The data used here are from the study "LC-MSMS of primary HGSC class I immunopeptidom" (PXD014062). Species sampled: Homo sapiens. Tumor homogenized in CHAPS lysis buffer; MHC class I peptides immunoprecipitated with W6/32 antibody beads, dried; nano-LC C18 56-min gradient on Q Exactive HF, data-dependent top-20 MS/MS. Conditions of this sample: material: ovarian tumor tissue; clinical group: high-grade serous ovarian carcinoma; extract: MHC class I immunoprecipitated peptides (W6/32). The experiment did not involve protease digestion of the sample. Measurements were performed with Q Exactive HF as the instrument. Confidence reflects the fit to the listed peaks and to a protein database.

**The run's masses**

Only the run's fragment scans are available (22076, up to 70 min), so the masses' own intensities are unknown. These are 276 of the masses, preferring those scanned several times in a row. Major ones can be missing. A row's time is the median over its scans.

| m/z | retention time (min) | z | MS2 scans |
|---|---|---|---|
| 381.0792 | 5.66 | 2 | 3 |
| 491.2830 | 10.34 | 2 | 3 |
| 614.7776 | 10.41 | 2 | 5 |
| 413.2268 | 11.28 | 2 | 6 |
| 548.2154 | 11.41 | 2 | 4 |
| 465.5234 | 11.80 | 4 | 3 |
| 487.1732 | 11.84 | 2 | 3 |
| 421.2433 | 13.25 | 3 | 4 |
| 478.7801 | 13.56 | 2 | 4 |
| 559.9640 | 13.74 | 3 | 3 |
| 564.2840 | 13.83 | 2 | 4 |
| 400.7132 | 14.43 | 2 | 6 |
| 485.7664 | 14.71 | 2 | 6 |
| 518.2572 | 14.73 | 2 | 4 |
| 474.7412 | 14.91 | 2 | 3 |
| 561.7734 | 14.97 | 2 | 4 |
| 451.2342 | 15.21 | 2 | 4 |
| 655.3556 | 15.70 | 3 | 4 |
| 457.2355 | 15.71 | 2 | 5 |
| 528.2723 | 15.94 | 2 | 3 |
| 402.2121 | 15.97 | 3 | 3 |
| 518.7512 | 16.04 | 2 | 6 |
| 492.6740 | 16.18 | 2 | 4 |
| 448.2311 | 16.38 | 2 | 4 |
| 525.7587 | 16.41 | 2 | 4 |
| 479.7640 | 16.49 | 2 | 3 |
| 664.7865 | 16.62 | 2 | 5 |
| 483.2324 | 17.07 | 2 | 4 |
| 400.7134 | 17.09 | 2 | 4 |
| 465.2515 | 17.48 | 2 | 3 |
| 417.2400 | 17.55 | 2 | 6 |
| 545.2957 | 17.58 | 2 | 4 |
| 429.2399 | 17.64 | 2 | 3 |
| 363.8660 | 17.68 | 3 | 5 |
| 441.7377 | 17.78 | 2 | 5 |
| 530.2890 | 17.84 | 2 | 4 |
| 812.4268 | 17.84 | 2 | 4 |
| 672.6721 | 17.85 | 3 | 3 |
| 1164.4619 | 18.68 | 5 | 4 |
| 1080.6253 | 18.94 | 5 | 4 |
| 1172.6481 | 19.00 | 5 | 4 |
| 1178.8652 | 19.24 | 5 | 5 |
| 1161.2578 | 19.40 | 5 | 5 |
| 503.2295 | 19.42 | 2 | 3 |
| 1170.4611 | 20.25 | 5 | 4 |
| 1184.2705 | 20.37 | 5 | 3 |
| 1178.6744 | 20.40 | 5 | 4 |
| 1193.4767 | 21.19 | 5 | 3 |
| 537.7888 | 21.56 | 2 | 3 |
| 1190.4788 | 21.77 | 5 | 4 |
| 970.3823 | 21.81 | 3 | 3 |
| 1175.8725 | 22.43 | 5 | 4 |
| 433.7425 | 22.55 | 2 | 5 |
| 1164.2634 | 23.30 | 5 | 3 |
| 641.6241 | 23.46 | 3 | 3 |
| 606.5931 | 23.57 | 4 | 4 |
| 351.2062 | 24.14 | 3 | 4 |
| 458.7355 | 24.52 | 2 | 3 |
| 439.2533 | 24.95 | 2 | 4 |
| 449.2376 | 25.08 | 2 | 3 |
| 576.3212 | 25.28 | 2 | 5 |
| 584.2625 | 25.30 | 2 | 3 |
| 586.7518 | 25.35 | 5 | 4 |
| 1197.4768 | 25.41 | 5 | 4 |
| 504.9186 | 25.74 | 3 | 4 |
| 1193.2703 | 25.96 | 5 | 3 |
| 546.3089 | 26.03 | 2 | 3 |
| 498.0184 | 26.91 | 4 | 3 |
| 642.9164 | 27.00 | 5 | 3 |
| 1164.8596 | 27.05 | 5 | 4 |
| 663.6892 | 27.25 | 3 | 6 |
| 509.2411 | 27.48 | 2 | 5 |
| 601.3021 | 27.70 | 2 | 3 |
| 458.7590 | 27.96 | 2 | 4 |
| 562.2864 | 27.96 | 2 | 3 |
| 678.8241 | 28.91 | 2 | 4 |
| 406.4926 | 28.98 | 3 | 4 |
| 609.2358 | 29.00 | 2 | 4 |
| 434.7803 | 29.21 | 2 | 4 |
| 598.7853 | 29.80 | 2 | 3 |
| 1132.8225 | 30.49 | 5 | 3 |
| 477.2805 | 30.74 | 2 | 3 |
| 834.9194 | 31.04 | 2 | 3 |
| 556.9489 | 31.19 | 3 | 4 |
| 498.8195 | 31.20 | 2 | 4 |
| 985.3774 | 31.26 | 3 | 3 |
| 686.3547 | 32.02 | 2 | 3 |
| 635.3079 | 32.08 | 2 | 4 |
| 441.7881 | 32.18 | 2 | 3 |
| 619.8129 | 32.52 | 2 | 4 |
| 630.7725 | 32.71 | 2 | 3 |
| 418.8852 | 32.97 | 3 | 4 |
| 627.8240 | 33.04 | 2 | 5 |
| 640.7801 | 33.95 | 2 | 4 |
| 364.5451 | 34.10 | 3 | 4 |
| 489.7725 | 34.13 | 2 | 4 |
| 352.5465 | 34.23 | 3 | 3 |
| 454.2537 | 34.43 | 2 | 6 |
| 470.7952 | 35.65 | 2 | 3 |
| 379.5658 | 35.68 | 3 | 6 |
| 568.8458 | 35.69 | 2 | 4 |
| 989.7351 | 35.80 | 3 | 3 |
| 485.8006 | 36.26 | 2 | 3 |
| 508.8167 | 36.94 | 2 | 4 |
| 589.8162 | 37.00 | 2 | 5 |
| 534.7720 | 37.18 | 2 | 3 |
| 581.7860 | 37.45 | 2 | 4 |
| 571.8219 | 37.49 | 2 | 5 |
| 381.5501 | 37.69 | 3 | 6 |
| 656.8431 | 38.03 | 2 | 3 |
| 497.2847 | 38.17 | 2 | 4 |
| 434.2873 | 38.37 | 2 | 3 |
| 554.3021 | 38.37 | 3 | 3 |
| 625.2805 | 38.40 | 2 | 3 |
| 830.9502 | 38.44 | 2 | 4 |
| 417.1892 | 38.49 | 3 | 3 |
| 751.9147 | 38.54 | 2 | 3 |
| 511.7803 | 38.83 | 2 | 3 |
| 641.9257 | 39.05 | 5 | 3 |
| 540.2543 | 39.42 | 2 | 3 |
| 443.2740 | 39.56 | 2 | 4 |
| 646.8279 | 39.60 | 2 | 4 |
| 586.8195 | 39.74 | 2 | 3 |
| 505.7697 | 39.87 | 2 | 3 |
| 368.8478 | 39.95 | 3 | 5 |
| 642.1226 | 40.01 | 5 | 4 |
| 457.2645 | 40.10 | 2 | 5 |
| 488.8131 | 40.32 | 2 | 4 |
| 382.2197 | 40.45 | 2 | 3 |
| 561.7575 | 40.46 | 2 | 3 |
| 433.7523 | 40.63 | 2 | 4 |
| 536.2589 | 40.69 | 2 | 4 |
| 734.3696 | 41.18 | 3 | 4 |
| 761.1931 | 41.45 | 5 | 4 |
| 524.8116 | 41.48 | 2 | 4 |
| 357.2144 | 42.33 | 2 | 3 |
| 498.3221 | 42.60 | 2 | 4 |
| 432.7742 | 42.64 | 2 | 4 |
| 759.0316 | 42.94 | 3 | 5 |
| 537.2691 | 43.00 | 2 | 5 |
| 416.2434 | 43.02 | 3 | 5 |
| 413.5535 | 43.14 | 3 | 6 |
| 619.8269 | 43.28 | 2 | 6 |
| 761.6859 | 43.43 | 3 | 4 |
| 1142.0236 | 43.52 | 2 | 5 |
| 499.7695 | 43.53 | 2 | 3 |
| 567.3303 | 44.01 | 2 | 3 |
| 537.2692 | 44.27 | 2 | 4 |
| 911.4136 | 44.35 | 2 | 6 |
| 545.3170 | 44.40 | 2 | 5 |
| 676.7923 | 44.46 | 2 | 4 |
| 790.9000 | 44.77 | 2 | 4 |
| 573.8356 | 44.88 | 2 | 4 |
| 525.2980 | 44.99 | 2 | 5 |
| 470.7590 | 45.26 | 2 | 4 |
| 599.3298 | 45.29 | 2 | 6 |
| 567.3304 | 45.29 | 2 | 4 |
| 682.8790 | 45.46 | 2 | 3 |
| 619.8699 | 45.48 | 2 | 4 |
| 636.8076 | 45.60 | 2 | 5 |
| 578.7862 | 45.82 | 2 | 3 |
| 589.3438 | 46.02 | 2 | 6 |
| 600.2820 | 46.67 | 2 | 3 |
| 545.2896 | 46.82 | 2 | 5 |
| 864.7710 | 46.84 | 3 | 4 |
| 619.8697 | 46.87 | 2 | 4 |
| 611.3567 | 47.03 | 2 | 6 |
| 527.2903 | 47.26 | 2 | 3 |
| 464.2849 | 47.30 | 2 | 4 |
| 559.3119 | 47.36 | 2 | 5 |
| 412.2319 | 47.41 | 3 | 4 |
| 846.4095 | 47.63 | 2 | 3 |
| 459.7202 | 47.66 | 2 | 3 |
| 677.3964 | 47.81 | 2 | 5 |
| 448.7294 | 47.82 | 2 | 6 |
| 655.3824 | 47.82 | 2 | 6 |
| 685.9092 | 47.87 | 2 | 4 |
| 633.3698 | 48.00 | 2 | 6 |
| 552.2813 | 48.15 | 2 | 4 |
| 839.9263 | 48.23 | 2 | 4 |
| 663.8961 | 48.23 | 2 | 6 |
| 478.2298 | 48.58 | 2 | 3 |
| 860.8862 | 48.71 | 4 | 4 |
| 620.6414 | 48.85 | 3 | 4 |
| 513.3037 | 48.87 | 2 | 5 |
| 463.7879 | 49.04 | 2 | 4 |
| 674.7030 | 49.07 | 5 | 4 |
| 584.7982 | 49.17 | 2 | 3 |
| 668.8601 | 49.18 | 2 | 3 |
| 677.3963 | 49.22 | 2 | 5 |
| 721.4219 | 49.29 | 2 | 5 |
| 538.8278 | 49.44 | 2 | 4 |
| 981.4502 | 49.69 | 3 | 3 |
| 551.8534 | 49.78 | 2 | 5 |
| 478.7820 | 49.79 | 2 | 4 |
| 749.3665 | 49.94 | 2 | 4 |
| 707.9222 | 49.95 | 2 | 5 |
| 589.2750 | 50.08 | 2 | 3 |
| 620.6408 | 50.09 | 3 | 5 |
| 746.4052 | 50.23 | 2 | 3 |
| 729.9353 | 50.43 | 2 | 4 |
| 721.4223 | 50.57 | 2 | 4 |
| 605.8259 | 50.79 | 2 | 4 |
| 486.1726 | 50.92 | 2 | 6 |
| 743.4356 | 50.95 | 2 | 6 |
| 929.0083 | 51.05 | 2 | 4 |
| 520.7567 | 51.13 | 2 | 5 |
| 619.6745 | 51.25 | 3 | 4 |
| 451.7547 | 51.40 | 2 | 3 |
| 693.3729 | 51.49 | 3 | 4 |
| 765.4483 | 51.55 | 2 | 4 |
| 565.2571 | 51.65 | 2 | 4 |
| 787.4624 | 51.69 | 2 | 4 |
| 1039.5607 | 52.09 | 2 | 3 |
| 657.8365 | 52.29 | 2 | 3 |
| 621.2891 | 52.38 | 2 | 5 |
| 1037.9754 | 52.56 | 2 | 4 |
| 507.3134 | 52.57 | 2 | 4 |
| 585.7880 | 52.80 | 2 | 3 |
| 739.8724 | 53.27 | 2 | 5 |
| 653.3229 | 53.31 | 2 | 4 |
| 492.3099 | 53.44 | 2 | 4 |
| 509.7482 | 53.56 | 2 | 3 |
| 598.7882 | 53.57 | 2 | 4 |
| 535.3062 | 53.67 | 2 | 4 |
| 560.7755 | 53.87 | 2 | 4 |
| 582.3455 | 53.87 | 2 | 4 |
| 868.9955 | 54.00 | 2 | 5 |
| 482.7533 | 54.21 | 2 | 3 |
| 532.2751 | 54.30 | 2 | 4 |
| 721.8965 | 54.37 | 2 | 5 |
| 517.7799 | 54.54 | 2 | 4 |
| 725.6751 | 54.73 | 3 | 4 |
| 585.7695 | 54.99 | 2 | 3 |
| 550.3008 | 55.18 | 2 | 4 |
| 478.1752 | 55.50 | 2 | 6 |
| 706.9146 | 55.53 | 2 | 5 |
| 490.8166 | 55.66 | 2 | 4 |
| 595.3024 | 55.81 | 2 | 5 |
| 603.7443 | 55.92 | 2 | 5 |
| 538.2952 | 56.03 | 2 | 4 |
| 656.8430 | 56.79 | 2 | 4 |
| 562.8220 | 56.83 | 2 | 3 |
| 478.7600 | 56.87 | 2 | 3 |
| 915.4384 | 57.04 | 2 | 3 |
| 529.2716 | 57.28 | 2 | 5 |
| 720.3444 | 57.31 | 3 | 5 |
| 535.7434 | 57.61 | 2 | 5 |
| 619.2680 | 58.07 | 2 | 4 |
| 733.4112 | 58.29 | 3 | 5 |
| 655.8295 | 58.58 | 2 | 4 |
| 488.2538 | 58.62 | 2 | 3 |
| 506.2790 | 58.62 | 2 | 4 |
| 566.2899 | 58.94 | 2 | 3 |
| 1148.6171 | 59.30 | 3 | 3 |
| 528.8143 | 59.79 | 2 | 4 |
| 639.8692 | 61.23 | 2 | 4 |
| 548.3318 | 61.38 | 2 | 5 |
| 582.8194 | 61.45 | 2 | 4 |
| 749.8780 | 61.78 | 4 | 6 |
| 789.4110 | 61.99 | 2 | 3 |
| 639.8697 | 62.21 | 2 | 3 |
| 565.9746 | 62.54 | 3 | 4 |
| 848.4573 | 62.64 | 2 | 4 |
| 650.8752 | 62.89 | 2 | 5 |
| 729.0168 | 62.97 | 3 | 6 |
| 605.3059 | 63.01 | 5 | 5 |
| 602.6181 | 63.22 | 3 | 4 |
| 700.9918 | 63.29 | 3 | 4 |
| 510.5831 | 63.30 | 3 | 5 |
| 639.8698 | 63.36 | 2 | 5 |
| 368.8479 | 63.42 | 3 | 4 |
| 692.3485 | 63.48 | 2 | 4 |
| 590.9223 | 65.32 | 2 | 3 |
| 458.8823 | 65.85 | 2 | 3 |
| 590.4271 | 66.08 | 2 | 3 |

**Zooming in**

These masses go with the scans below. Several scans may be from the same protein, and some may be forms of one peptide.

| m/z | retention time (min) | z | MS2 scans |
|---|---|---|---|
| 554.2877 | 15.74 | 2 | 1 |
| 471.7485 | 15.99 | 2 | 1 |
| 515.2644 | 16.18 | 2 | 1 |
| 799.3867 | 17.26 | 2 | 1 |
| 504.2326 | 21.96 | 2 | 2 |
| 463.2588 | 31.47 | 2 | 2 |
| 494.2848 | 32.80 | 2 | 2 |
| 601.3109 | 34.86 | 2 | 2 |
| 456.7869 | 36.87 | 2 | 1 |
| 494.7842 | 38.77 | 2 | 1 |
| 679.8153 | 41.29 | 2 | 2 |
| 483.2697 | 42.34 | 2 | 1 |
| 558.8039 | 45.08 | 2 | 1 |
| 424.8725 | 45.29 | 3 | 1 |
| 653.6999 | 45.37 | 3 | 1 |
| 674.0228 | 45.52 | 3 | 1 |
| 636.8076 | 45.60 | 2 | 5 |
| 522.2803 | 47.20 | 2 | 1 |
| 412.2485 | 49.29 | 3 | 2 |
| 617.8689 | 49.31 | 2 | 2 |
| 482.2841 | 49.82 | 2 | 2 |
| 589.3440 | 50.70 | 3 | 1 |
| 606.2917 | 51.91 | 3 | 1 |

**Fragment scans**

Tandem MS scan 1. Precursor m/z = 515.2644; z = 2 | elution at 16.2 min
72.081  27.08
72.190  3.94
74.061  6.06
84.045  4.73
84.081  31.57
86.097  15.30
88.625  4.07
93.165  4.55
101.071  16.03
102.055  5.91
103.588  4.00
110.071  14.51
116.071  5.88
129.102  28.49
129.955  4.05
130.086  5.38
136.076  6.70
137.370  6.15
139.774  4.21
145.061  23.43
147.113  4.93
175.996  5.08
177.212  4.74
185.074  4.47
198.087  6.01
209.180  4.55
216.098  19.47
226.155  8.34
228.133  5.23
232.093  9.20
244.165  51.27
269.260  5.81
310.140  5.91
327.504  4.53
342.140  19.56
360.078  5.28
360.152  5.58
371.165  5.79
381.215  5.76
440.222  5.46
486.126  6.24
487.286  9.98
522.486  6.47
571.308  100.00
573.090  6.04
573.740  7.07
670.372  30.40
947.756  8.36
Labelled peaks: 571.308 (y5), 244.165 (y2), 84.081 (immonium K-NH3), 670.372 (y6), 129.102 (y1-H2O), 72.081 (immonium V), 145.061 (b2), 342.140 (b4-H2O), 216.098 (int SQ), 101.071 (immonium Q), 232.093 (b3), 226.155 (y2-H2O), 74.061 (immonium T), 198.087 (int SQ-H2O), 102.055 (immonium E), 360.152 (b4), 130.086 (y1-NH3), 228.133 (int QV), 147.113 (y1), 84.045 (immonium E-H2O)
Peptide candidates:
1. SGSQVPTEPK (secure)
From: Syndecan-4 (SDC4, P31431)

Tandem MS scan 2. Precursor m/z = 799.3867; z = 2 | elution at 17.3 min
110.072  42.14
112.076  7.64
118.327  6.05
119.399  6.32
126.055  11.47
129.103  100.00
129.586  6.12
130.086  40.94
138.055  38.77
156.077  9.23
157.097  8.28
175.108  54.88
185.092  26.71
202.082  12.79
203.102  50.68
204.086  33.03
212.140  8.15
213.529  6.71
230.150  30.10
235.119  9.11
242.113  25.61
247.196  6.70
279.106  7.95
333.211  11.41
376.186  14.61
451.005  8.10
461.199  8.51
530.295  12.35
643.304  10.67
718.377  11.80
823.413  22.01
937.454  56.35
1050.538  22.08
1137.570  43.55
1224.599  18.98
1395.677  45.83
Labelled peaks: 937.454 (y9), 175.108 (a2), 203.102 (b2), 1395.677 (y14), 1137.570 (y11), 230.150 (int TK), 185.092 (b2-H2O), 242.113 (b3-H2O), 1050.538 (y10), 823.413 (y8), 1224.599 (y12), 202.082 (int NS), 530.295 (y5-H2O), 718.377 (y7-H2O), 333.211 (y3), 643.304 (b7-H2O), 461.199 (b5), 212.140 (int TK-H2O)
Peptide candidates:
1. TTGNSSLNSTSNTKVS (probable)
From: Zinc finger RNA-binding protein (ZFR, Q96KR1)

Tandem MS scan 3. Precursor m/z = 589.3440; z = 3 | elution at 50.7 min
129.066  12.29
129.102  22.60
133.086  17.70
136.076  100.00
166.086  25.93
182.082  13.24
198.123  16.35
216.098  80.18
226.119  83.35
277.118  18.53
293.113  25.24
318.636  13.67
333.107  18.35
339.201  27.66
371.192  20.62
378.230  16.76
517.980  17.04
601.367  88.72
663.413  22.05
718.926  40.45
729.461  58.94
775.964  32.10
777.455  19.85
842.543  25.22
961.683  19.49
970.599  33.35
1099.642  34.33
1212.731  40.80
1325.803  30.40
Labelled peaks: 601.367 (y5), 226.119 (int PQ), 216.098 (b2), 729.461 (y6), 1212.731 (y10), 718.926 (y12-NH3++), 1099.642 (y9), 970.599 (y8), 775.964 (y13++), 1325.803 (y11), 339.201 (int PQL), 842.543 (y7), 663.413 (y11++), 371.192 (int LEQ), 198.123 (int PQ-CO)
Peptide candidates:
1. TNPQLLEQLKIERLA (secure)
From: pre-mRNA 3' end processing protein WDR33 (WDR33, Q9C0J8)

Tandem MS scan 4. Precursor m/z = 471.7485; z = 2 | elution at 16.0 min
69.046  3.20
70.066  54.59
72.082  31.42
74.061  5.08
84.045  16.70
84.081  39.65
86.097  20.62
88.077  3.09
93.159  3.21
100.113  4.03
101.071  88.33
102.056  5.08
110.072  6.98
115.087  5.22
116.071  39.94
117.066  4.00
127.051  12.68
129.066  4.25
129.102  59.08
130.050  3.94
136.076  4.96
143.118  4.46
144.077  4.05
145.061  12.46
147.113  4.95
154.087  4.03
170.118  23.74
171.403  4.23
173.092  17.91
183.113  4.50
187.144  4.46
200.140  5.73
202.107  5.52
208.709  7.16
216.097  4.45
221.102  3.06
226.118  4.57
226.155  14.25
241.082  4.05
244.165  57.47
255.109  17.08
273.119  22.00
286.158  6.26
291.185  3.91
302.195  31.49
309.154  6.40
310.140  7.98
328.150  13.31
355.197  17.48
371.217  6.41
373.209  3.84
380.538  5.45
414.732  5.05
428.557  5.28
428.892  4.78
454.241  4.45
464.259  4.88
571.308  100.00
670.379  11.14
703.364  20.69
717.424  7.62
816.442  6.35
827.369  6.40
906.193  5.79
Relative to scan 1, this peptide measures about 87.03 Da lighter. Recurring here: that scan's y1, y2, y5 and y6. Moved by the same mass: that scan's b3 to 145.061 (b2 here), b4 to 273.119 (b3 here).
Labelled peaks: 571.308 (y5), 101.071 (immonium Q), 129.102 (y1-H2O), 244.165 (y2), 70.066 (immonium P), 84.081 (immonium K-NH3), 72.082 (immonium V), 273.119 (b3), 355.197 (y3-H2O), 255.109 (b3-H2O), 84.045 (immonium E-H2O), 226.155 (y2-H2O), 328.150 (int PTE), 127.051 (b2-H2O), 145.061 (b2), 670.379 (y6), 310.140 (int PTE-H2O), 286.158 (y5++), 74.061 (immonium T), 102.056 (immonium E), 147.113 (y1), 117.066 (a2), 373.209 (y3)
Peptide candidates:
1. GSQVPTEPK (secure)
From: Syndecan-4 (SDC4, P31431)

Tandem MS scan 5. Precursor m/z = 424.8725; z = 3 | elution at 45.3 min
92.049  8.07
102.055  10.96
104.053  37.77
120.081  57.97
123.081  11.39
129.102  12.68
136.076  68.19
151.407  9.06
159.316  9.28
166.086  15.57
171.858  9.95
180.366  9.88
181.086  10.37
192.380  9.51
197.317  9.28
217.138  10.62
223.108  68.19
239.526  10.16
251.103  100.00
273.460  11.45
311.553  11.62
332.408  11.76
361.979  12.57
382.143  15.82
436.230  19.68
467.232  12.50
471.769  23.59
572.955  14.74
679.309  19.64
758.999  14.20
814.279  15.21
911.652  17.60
Labelled peaks: 251.103 (b2), 136.076 (immonium Y), 223.108 (a2), 120.081 (immonium F), 104.053 (immonium M), 436.230 (y3), 679.309 (y5), 382.143 (b3), 166.086 (y1), 102.055 (immonium E)
Peptide candidates:
1. SYMLVNENRF (secure)
From: Protein LDOC1 (LDOC1, O95751)

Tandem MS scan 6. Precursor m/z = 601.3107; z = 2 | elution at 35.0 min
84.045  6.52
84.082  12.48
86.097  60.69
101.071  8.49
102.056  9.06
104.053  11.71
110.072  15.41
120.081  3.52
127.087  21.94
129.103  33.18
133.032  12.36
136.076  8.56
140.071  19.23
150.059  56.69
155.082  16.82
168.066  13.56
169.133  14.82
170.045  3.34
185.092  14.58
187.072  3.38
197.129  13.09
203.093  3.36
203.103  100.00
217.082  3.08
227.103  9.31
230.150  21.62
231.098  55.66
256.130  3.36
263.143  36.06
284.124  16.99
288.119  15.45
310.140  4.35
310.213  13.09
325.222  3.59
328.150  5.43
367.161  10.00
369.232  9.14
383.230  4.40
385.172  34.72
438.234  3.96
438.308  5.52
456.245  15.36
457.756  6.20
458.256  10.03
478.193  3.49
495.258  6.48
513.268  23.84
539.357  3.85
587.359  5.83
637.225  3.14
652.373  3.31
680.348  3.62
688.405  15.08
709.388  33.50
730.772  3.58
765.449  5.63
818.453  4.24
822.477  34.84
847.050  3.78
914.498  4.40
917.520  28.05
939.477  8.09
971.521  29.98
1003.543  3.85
Labelled peaks: 203.103 (a2), 86.097 (immonium L/I), 150.059 (y1), 231.098 (b2), 263.143 (y2), 385.172 (b4), 971.521 (y9), 127.087 (int GP-CO), 230.150 (int TK), 284.124 (int EGP), 155.082 (int GP), 288.119 (b3), 456.245 (int PETK), 688.405 (y6), 169.133 (int PV-CO), 197.129 (int PV), 310.213 (int PVL), 84.082 (immonium K-NH3), 104.053 (immonium M), 367.161 (b4-H2O), 227.103 (int PE), 102.056 (immonium E), 939.477 (b9), 84.045 (immonium E-H2O), 457.756 (y8++), 587.359 (y5), 438.308 (int KPVL), 328.150 (int PET), 914.498 (y8), 310.140 (int PET-H2O), 325.222 (int KPV), 187.072 (int EG)
Peptide candidates:
1. TEGPETKPVLM (secure)
From: Transcription intermediary factor 1-beta (TRIM28, Q13263)

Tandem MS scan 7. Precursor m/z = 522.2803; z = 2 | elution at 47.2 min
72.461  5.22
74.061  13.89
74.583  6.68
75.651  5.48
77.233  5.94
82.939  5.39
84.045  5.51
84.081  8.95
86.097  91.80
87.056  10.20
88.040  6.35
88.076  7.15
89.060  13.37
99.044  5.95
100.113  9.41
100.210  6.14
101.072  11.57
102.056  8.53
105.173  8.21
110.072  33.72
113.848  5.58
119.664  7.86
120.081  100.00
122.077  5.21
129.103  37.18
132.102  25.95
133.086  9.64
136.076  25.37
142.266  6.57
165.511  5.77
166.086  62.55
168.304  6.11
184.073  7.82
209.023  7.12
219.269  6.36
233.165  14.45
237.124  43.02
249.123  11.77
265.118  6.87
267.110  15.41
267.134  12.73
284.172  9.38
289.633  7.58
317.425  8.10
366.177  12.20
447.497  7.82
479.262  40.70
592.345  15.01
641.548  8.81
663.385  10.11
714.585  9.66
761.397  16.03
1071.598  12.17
Labelled peaks: 120.081 (immonium F), 86.097 (immonium L/I), 166.086 (y1), 479.262 (b4), 110.072 (immonium H), 267.110 (b2), 592.345 (b5), 74.061 (immonium T), 267.134 (y2), 366.177 (b3), 249.123 (y2-H2O), 87.056 (immonium N), 663.385 (b6), 102.056 (immonium E), 84.045 (immonium E-H2O)
Peptide candidates:
1. HEVLLANTF (secure)
From: Complex I assembly factor ACAD9, mitochondrial (ACAD9, Q9H845)

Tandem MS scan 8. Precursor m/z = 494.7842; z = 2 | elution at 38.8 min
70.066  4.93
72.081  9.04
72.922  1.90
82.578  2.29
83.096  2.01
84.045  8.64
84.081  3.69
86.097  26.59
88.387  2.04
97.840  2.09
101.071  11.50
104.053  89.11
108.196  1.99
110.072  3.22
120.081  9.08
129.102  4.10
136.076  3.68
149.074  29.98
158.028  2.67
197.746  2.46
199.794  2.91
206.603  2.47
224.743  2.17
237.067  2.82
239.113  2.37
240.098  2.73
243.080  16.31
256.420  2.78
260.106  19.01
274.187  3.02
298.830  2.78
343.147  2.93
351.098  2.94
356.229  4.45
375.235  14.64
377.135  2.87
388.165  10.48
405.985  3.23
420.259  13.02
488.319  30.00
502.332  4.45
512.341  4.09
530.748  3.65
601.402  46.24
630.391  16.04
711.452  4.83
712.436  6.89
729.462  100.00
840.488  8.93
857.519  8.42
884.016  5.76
Labelled peaks: 729.462 (y6), 104.053 (immonium M), 601.402 (y5), 488.319 (y4), 86.097 (immonium L/I), 260.106 (b2), 243.080 (b2-NH3), 375.235 (y3), 420.259 (y7-H2O++), 101.071 (immonium Q), 388.165 (b3), 72.081 (immonium V), 840.488 (y7-NH3), 84.045 (immonium Q-NH3), 857.519 (y7), 712.436 (y6-NH3), 711.452 (y6-H2O), 356.229 (y6-H2O++), 274.187 (y2)
Peptide candidates:
1. MQQILTRV (secure)
From: Nucleolar GTP-binding protein 2 (GNL2, Q13823)

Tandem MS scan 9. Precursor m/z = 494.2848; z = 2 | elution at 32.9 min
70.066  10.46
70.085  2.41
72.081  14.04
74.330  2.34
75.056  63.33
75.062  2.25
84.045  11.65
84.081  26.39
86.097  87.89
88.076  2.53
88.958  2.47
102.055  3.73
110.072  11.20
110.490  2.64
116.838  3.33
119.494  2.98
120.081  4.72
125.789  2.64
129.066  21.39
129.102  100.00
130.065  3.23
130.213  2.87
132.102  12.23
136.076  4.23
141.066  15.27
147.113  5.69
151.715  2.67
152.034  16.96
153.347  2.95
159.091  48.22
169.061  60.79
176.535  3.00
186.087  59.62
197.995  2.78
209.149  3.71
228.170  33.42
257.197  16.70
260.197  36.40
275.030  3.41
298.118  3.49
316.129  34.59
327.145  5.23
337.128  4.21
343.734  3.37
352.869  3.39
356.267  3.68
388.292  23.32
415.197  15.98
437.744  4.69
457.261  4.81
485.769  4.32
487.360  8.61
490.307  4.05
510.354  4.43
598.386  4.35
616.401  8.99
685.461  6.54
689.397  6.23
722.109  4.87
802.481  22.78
Labelled peaks: 86.097 (immonium L/I), 169.061 (b2-NH3), 186.087 (b2), 159.091 (immonium W), 260.197 (y2), 316.129 (int WE), 228.170 (int VK), 84.081 (immonium K-NH3), 388.292 (y3), 802.481 (y6), 257.197 (int KK), 415.197 (int WEV), 72.081 (immonium V), 132.102 (y1), 84.045 (immonium E-H2O), 616.401 (y5), 487.360 (y4), 457.261 (y7-NH3++), 598.386 (y5-H2O), 485.769 (precursor-NH3++), 102.055 (immonium E), 356.267 (int VKK), 298.118 (int WE-H2O)
Peptide candidates:
1. GQWEVKKI (secure)
From: Protein SEC13 homolog (SEC13, P55735)

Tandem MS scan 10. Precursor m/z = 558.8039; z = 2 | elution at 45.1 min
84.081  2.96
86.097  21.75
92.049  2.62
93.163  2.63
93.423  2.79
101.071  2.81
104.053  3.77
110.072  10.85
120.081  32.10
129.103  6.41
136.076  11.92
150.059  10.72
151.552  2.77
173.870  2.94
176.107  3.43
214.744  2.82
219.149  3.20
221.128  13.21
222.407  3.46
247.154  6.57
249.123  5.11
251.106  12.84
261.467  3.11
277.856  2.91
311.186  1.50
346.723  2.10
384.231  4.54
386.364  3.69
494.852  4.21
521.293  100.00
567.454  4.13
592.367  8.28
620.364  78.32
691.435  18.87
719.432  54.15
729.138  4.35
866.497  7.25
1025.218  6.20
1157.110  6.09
Labelled peaks: 521.293 (b4), 620.364 (b5), 719.432 (b6), 120.081 (immonium F), 86.097 (immonium L/I), 691.435 (a6), 221.128 (int FT-CO), 251.106 (y2), 110.072 (immonium H), 150.059 (y1), 592.367 (a5), 866.497 (b7), 249.123 (int FT), 384.231 (b3), 104.053 (immonium M)
Peptide candidates:
1. RNLHVVFTM (secure)
From: Cytoplasmic dynein 1 heavy chain 1 (DYNC1H1, Q14204)

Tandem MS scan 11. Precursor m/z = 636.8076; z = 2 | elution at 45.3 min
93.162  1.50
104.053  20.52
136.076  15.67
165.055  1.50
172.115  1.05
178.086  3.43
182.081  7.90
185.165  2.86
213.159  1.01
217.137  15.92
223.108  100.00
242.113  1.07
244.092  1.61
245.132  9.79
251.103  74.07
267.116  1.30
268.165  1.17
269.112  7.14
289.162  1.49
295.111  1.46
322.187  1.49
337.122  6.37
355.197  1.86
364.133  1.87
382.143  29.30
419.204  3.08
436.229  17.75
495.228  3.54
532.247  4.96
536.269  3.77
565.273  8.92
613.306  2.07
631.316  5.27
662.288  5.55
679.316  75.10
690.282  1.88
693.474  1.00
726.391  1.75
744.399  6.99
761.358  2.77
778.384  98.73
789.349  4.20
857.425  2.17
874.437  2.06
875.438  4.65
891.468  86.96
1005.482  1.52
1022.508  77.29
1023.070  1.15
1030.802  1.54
Same neutral mass as scan 5, in a different charge state and at about the same time. The peaks in common include that scan's b2, b3, y3 and y5.
Labelled peaks: 223.108 (a2), 778.384 (y6), 891.468 (y7), 1022.508 (y8), 679.316 (y5), 251.103 (b2), 382.143 (b3), 104.053 (immonium M), 436.229 (y3), 217.137 (int ML-CO), 136.076 (immonium Y), 245.132 (int ML), 565.273 (y4), 662.288 (y5-NH3), 495.228 (b4), 419.204 (y3-NH3), 185.165 (int LV-CO), 761.358 (y6-NH3), 874.437 (y7-NH3), 364.133 (b3-H2O), 244.092 (int NE), 1005.482 (y8-NH3), 322.187 (y2), 295.111 (int YM), 267.116 (int YM-CO), 213.159 (int LV)
Peptide candidates:
1. SYMLVNENRF (secure)
From: Protein LDOC1 (LDOC1, O95751)

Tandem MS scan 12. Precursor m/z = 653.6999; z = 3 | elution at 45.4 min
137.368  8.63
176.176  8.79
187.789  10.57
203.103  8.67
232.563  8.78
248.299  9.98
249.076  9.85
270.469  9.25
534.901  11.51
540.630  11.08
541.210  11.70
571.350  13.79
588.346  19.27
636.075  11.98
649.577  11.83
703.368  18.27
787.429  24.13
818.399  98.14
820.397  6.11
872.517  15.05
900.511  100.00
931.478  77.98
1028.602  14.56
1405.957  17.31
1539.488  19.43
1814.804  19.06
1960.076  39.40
Labelled peaks: 900.511 (b8), 818.399 (y7), 931.478 (y8), 787.429 (b7), 588.346 (y5), 703.368 (y6), 872.517 (a8), 1028.602 (b9), 571.350 (b10++), 203.103 (a2)
Peptide candidates:
1. TETVRSILKIDDVVNTR (probable)
From: T-complex protein 1 subunit delta (CCT4, P50991)

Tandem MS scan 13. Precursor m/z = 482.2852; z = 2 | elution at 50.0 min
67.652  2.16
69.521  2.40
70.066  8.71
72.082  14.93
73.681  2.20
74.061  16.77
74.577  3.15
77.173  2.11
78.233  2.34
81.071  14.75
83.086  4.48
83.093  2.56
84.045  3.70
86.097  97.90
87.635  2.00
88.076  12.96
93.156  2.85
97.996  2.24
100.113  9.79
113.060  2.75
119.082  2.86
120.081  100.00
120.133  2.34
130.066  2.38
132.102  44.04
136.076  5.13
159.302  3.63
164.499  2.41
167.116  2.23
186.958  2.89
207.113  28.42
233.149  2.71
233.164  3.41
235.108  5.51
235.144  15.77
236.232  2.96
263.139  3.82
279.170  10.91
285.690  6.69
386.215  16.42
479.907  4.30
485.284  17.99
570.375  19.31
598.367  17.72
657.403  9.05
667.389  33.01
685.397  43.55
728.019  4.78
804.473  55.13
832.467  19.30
Labelled peaks: 120.081 (immonium F), 86.097 (immonium L/I), 804.473 (a7), 132.102 (y1), 685.397 (b6), 667.389 (b6-H2O), 207.113 (int SF-CO), 570.375 (a5), 832.467 (b7), 485.284 (b4), 598.367 (b5), 74.061 (a1), 386.215 (b3), 72.082 (immonium V), 279.170 (y2), 657.403 (a6), 235.108 (int SF), 84.045 (immonium Q-NH3)
Peptide candidates:
1. TQRVISFI (favoured)
From: Cytoplasmic dynein 1 heavy chain 1 (DYNC1H1, Q14204), if the peptide is right

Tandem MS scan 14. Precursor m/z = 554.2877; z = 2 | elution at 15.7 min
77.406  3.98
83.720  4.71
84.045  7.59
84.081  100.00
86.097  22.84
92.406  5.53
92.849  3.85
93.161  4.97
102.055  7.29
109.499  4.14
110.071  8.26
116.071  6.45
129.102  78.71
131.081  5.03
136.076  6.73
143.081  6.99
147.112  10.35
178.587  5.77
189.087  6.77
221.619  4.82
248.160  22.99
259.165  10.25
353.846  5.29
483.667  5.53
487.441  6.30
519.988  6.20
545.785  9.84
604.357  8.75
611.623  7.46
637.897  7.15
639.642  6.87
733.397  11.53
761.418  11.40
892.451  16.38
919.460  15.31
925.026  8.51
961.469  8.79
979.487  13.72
Labelled peaks: -
Peptide candidates: no confident match

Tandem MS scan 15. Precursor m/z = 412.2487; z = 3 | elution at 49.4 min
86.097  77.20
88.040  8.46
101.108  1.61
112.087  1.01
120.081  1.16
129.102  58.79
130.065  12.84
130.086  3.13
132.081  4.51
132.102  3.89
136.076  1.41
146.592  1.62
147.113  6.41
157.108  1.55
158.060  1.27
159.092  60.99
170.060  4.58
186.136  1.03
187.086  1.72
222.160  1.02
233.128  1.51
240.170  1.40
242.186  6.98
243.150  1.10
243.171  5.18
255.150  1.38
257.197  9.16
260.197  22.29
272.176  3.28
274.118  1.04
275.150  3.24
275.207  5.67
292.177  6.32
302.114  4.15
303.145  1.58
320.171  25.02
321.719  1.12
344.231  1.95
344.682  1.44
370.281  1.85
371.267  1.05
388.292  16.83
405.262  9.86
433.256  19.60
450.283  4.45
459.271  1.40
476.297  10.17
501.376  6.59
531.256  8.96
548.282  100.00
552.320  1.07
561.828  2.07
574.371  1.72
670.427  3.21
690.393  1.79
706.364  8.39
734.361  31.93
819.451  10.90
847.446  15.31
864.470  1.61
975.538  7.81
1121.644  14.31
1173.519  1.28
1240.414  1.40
Labelled peaks: 548.282 (b4), 86.097 (immonium L/I), 159.092 (immonium W), 734.361 (b5), 320.171 (b2), 260.197 (y2), 433.256 (b3), 388.292 (y3), 847.446 (b6), 819.451 (a6), 405.262 (a3), 257.197 (int KK), 531.256 (b4-NH3), 88.040 (immonium D), 706.364 (a5), 975.538 (b7), 242.186 (y2-H2O), 501.376 (y4), 292.177 (a2), 243.171 (y2-NH3), 302.114 (int DW), 132.102 (y1), 670.427 (y5-NH3), 344.231 (y5++), 370.281 (y3-H2O), 101.108 (immonium K), 303.145 (b2-NH3), 136.076 (immonium Y), 552.320 (b8++), 371.267 (y3-NH3), 274.118 (int DW-CO), 186.136 (y3-NH3++), 112.087 (immonium R-NH3)
Peptide candidates:
1. RYLDWIKKI (secure)
From: Kallikrein-8 (KLK8, O60259)

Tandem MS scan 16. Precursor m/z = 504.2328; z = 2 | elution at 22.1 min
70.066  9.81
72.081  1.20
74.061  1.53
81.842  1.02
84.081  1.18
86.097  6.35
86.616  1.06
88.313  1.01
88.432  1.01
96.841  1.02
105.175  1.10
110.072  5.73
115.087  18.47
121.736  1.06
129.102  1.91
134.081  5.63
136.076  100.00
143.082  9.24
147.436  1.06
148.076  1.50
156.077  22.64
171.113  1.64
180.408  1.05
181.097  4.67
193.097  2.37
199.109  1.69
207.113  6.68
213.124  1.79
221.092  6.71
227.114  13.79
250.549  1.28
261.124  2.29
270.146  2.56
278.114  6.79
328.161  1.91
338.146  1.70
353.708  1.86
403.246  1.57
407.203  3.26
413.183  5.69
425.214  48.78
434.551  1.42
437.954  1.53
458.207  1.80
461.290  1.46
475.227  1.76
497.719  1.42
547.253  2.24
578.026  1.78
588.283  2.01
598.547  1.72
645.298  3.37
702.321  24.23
Labelled peaks: 136.076 (immonium Y), 425.214 (y4), 702.321 (y7), 156.077 (y1), 115.087 (a2), 227.114 (y2), 70.066 (immonium P), 143.082 (b2), 278.114 (int YGG), 221.092 (int YG), 110.072 (immonium H), 181.097 (int PT-H2O), 645.298 (y6), 407.203 (y4-H2O), 270.146 (int PTA), 193.097 (int YG-CO), 261.124 (int YP), 588.283 (y5), 328.161 (y3), 199.109 (int PT), 171.113 (int PT-CO), 74.061 (immonium T)
Peptide candidates:
1. AAYGGYPTAH (secure)
From: Zinc finger RNA-binding protein (ZFR, Q96KR1)

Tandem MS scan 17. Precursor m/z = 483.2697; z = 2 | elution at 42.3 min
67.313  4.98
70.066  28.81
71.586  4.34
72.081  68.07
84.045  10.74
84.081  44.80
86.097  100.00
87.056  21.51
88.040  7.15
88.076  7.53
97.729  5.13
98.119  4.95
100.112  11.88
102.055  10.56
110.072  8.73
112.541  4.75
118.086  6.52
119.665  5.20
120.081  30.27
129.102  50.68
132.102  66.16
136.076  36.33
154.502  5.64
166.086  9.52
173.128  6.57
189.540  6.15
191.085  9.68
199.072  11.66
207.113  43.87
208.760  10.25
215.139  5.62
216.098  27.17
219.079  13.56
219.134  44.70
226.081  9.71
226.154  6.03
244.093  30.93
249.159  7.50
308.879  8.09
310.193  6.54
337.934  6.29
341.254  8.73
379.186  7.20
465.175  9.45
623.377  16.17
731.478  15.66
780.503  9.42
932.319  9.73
Labelled peaks: -
Peptide candidates: unidentified

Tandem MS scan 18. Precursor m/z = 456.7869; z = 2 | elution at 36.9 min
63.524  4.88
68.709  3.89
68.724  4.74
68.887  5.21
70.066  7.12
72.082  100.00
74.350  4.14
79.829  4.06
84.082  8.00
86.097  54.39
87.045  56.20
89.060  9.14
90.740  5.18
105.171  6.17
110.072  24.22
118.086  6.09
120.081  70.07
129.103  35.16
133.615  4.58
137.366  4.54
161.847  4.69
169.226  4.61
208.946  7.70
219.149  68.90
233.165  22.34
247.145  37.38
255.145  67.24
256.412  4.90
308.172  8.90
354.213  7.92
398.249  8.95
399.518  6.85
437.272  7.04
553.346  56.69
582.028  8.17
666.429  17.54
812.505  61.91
Labelled peaks: 72.082 (immonium V), 120.081 (immonium F), 219.149 (a2), 255.145 (y2), 553.346 (y5), 86.097 (immonium L/I), 247.145 (b2), 110.072 (immonium H), 666.429 (y6), 398.249 (b7++), 308.172 (int AVH), 84.082 (immonium K-NH3), 354.213 (y3), 118.086 (y1)
Peptide candidates:
1. VFIKAVHV (favoured)
From: Immunoglobulin J chain (JCHAIN, P01591), if the peptide is right

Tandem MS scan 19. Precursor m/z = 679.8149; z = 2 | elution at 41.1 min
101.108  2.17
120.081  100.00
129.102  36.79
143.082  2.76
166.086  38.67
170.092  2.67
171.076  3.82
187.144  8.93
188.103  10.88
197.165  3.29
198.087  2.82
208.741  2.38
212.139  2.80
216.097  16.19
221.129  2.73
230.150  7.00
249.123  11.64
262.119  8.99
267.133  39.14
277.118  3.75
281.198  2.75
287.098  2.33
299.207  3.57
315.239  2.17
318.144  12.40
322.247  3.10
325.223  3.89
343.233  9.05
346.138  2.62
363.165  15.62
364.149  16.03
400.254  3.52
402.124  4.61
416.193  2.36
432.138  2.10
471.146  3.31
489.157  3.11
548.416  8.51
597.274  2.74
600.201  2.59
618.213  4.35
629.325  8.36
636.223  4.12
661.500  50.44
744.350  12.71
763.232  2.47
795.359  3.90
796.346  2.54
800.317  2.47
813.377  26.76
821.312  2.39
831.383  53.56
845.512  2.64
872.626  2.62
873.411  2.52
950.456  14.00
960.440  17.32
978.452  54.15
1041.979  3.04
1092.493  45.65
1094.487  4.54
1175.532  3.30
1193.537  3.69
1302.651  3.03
Labelled peaks: 120.081 (immonium F), 978.452 (b9), 1092.493 (b10), 267.133 (y2), 166.086 (y1), 960.440 (y8), 216.097 (int NT), 364.149 (y3-NH3), 363.165 (y3-H2O), 950.456 (a9), 744.350 (y6), 249.123 (y2-H2O), 188.103 (int NT-CO), 1193.537 (b11), 1175.532 (b11-H2O), 198.087 (int NT-H2O), 873.411 (y7)
Peptide candidates:
1. GNQVSEYISNTF (probable)
From: 3',5'-cyclic-AMP phosphodiesterase 4B (PDE4B, Q07343)

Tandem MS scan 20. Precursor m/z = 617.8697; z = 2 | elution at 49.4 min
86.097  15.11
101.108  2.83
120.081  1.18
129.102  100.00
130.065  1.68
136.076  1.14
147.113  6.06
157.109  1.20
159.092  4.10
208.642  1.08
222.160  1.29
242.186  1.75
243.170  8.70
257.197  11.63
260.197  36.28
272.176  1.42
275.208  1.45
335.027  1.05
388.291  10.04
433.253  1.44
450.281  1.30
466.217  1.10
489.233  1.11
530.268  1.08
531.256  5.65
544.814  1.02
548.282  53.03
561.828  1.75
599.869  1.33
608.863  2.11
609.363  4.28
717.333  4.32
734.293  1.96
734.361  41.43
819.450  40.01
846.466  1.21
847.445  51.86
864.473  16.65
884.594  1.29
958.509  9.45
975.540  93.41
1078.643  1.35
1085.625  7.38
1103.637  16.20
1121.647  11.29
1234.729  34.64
The same neutral mass as scan 15, at another charge and at about the same time. Shared peaks include that scan's b3, b4, b5, b6, b7, y2 and y3.
Labelled peaks: 975.540 (b7), 548.282 (b4), 847.445 (b6), 734.361 (b5), 819.450 (a6), 260.197 (y2), 1234.729 (precursor), 1103.637 (b8), 86.097 (immonium L/I), 257.197 (int KK), 388.291 (y3), 958.509 (b7-NH3), 243.170 (y2-NH3), 1085.625 (b8-H2O), 531.256 (b4-NH3), 717.333 (b5-NH3), 159.092 (immonium W), 101.108 (immonium K), 608.863 (precursor-H2O++), 242.186 (y2-H2O), 433.253 (b3), 136.076 (immonium Y), 530.268 (b4-H2O)
Peptide candidates:
1. RYLDWIKKI (secure)
From: Kallikrein-8 (KLK8, O60259)

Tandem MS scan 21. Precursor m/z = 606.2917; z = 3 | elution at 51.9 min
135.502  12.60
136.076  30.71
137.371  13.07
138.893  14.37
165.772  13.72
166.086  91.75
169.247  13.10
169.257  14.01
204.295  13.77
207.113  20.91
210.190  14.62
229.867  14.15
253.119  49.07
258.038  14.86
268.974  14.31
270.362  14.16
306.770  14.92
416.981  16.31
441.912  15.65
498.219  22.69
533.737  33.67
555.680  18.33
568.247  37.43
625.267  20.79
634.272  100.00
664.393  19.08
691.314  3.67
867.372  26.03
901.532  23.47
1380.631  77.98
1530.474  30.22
Labelled peaks: 634.272 (b12++), 166.086 (y1), 1380.631 (b13), 253.119 (y2), 568.247 (b11-H2O++), 533.737 (b10++), 867.372 (b8), 498.219 (b9++), 625.267 (b12-H2O++)
Peptide candidates:
1. SQHRGDADQASNILASF (probable)
From: Matrin-3 (MATR3, P43243)

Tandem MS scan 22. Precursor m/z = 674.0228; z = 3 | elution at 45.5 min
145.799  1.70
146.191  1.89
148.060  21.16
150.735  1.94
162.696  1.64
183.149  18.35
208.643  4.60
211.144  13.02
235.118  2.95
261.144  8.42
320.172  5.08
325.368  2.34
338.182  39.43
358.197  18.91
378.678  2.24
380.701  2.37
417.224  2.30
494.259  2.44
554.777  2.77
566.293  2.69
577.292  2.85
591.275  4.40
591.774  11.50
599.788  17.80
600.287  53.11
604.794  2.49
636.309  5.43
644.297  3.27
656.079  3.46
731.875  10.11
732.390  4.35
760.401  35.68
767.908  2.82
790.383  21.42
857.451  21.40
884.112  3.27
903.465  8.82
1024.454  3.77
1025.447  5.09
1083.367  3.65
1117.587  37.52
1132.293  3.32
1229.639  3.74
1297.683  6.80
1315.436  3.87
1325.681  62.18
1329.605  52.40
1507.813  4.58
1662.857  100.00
Labelled peaks: 1662.857 (b15), 338.182 (b3), 1117.587 (y9), 760.401 (int PYRTLE), 790.383 (b8), 148.060 (y1), 358.197 (y3), 183.149 (int IP-CO), 211.144 (int IP), 903.465 (b9), 261.144 (y2), 636.309 (b6), 320.172 (b3-H2O), 235.118 (int HP), 566.293 (int PNSPGI), 417.224 (b4-H2O)
Peptide candidates:
1. TVHPNSPGIPYRTLEPLE (probable)
From: Histone deacetylase 7 (HDAC7, Q8WUI4)

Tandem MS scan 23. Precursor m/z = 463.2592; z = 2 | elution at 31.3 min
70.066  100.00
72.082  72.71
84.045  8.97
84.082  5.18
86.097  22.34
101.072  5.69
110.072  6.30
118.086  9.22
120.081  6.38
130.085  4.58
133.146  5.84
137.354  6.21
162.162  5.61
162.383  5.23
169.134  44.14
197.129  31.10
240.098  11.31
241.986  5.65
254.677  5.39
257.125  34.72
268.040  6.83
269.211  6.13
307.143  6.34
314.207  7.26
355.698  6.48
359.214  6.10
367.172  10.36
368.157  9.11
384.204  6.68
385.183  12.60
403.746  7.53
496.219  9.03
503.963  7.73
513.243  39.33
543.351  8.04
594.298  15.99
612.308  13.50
Labelled peaks: 70.066 (immonium P), 72.082 (immonium V), 169.134 (int VP-CO), 513.243 (b4), 257.125 (b2), 197.129 (int VP), 594.298 (b5-H2O), 612.308 (b5), 385.183 (b3), 240.098 (b2-NH3), 367.172 (b3-H2O), 118.086 (y1), 368.157 (b3-NH3), 496.219 (b4-NH3), 84.045 (immonium Q-NH3), 314.207 (y3), 101.072 (a1)
Peptide candidates:
1. QQQQVPVV (probable)
From: SNRPN upstream reading frame protein (SNURF, Q9Y675)

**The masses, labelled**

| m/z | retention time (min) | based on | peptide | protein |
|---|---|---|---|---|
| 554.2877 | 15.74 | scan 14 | no label | - |
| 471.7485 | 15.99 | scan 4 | GSQVPTEPK | SDC4 |
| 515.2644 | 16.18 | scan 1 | SGSQVPTEPK | SDC4 |
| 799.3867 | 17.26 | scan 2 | TTGNSSLNSTSNTKVS | ZFR |
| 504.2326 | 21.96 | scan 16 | AAYGGYPTAH | ZFR |
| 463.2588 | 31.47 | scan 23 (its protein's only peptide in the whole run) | QQQQVPVV | SNURF (rests on one peptide) |
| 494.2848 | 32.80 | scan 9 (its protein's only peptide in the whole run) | GQWEVKKI | SEC13 (rests on one peptide) |
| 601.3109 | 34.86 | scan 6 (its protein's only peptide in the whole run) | TEGPETKPVLM | TRIM28 (rests on one peptide) |
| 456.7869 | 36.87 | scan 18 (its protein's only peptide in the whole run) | VFIKAVHV (uncertain) | JCHAIN, if the peptide is right (rests on one peptide) |
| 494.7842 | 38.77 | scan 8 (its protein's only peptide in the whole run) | MQQILTRV | GNL2 (rests on one peptide) |
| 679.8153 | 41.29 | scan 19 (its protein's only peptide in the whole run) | GNQVSEYISNTF | PDE4B (rests on one peptide) |
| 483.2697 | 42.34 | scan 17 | no label | - |
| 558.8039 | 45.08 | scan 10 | RNLHVVFTM | DYNC1H1 |
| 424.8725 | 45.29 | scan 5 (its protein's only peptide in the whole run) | SYMLVNENRF | LDOC1 (rests on one peptide) |
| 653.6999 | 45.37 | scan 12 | TETVRSILKIDDVVNTR | CCT4 |
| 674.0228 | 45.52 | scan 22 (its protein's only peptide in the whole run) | TVHPNSPGIPYRTLEPLE | HDAC7 (rests on one peptide) |
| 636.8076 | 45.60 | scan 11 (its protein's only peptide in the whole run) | SYMLVNENRF | LDOC1 (rests on one peptide) |
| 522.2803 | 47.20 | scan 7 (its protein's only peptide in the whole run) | HEVLLANTF | ACAD9 (rests on one peptide) |
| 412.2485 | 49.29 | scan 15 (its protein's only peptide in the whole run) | RYLDWIKKI | KLK8 (rests on one peptide) |
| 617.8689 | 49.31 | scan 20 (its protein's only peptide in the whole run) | RYLDWIKKI | KLK8 (rests on one peptide) |
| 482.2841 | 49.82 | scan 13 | TQRVISFI (uncertain) | DYNC1H1, if the peptide is right |
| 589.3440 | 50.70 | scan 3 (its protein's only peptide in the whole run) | TNPQLLEQLKIERLA | WDR33 (rests on one peptide) |
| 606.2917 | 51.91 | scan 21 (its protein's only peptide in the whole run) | SQHRGDADQASNILASF | MATR3 (rests on one peptide) |

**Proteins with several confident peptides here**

- Scans 1 and 4: 2 peptides of Syndecan-4 (SDC4, P31431). These scans cover residues 95-104 of its 198 residues.
- Scans 2 and 16: 2 peptides of Zinc finger RNA-binding protein (ZFR, Q96KR1). These scans cover residues 104-113 and 471-486 of its 1074 residues.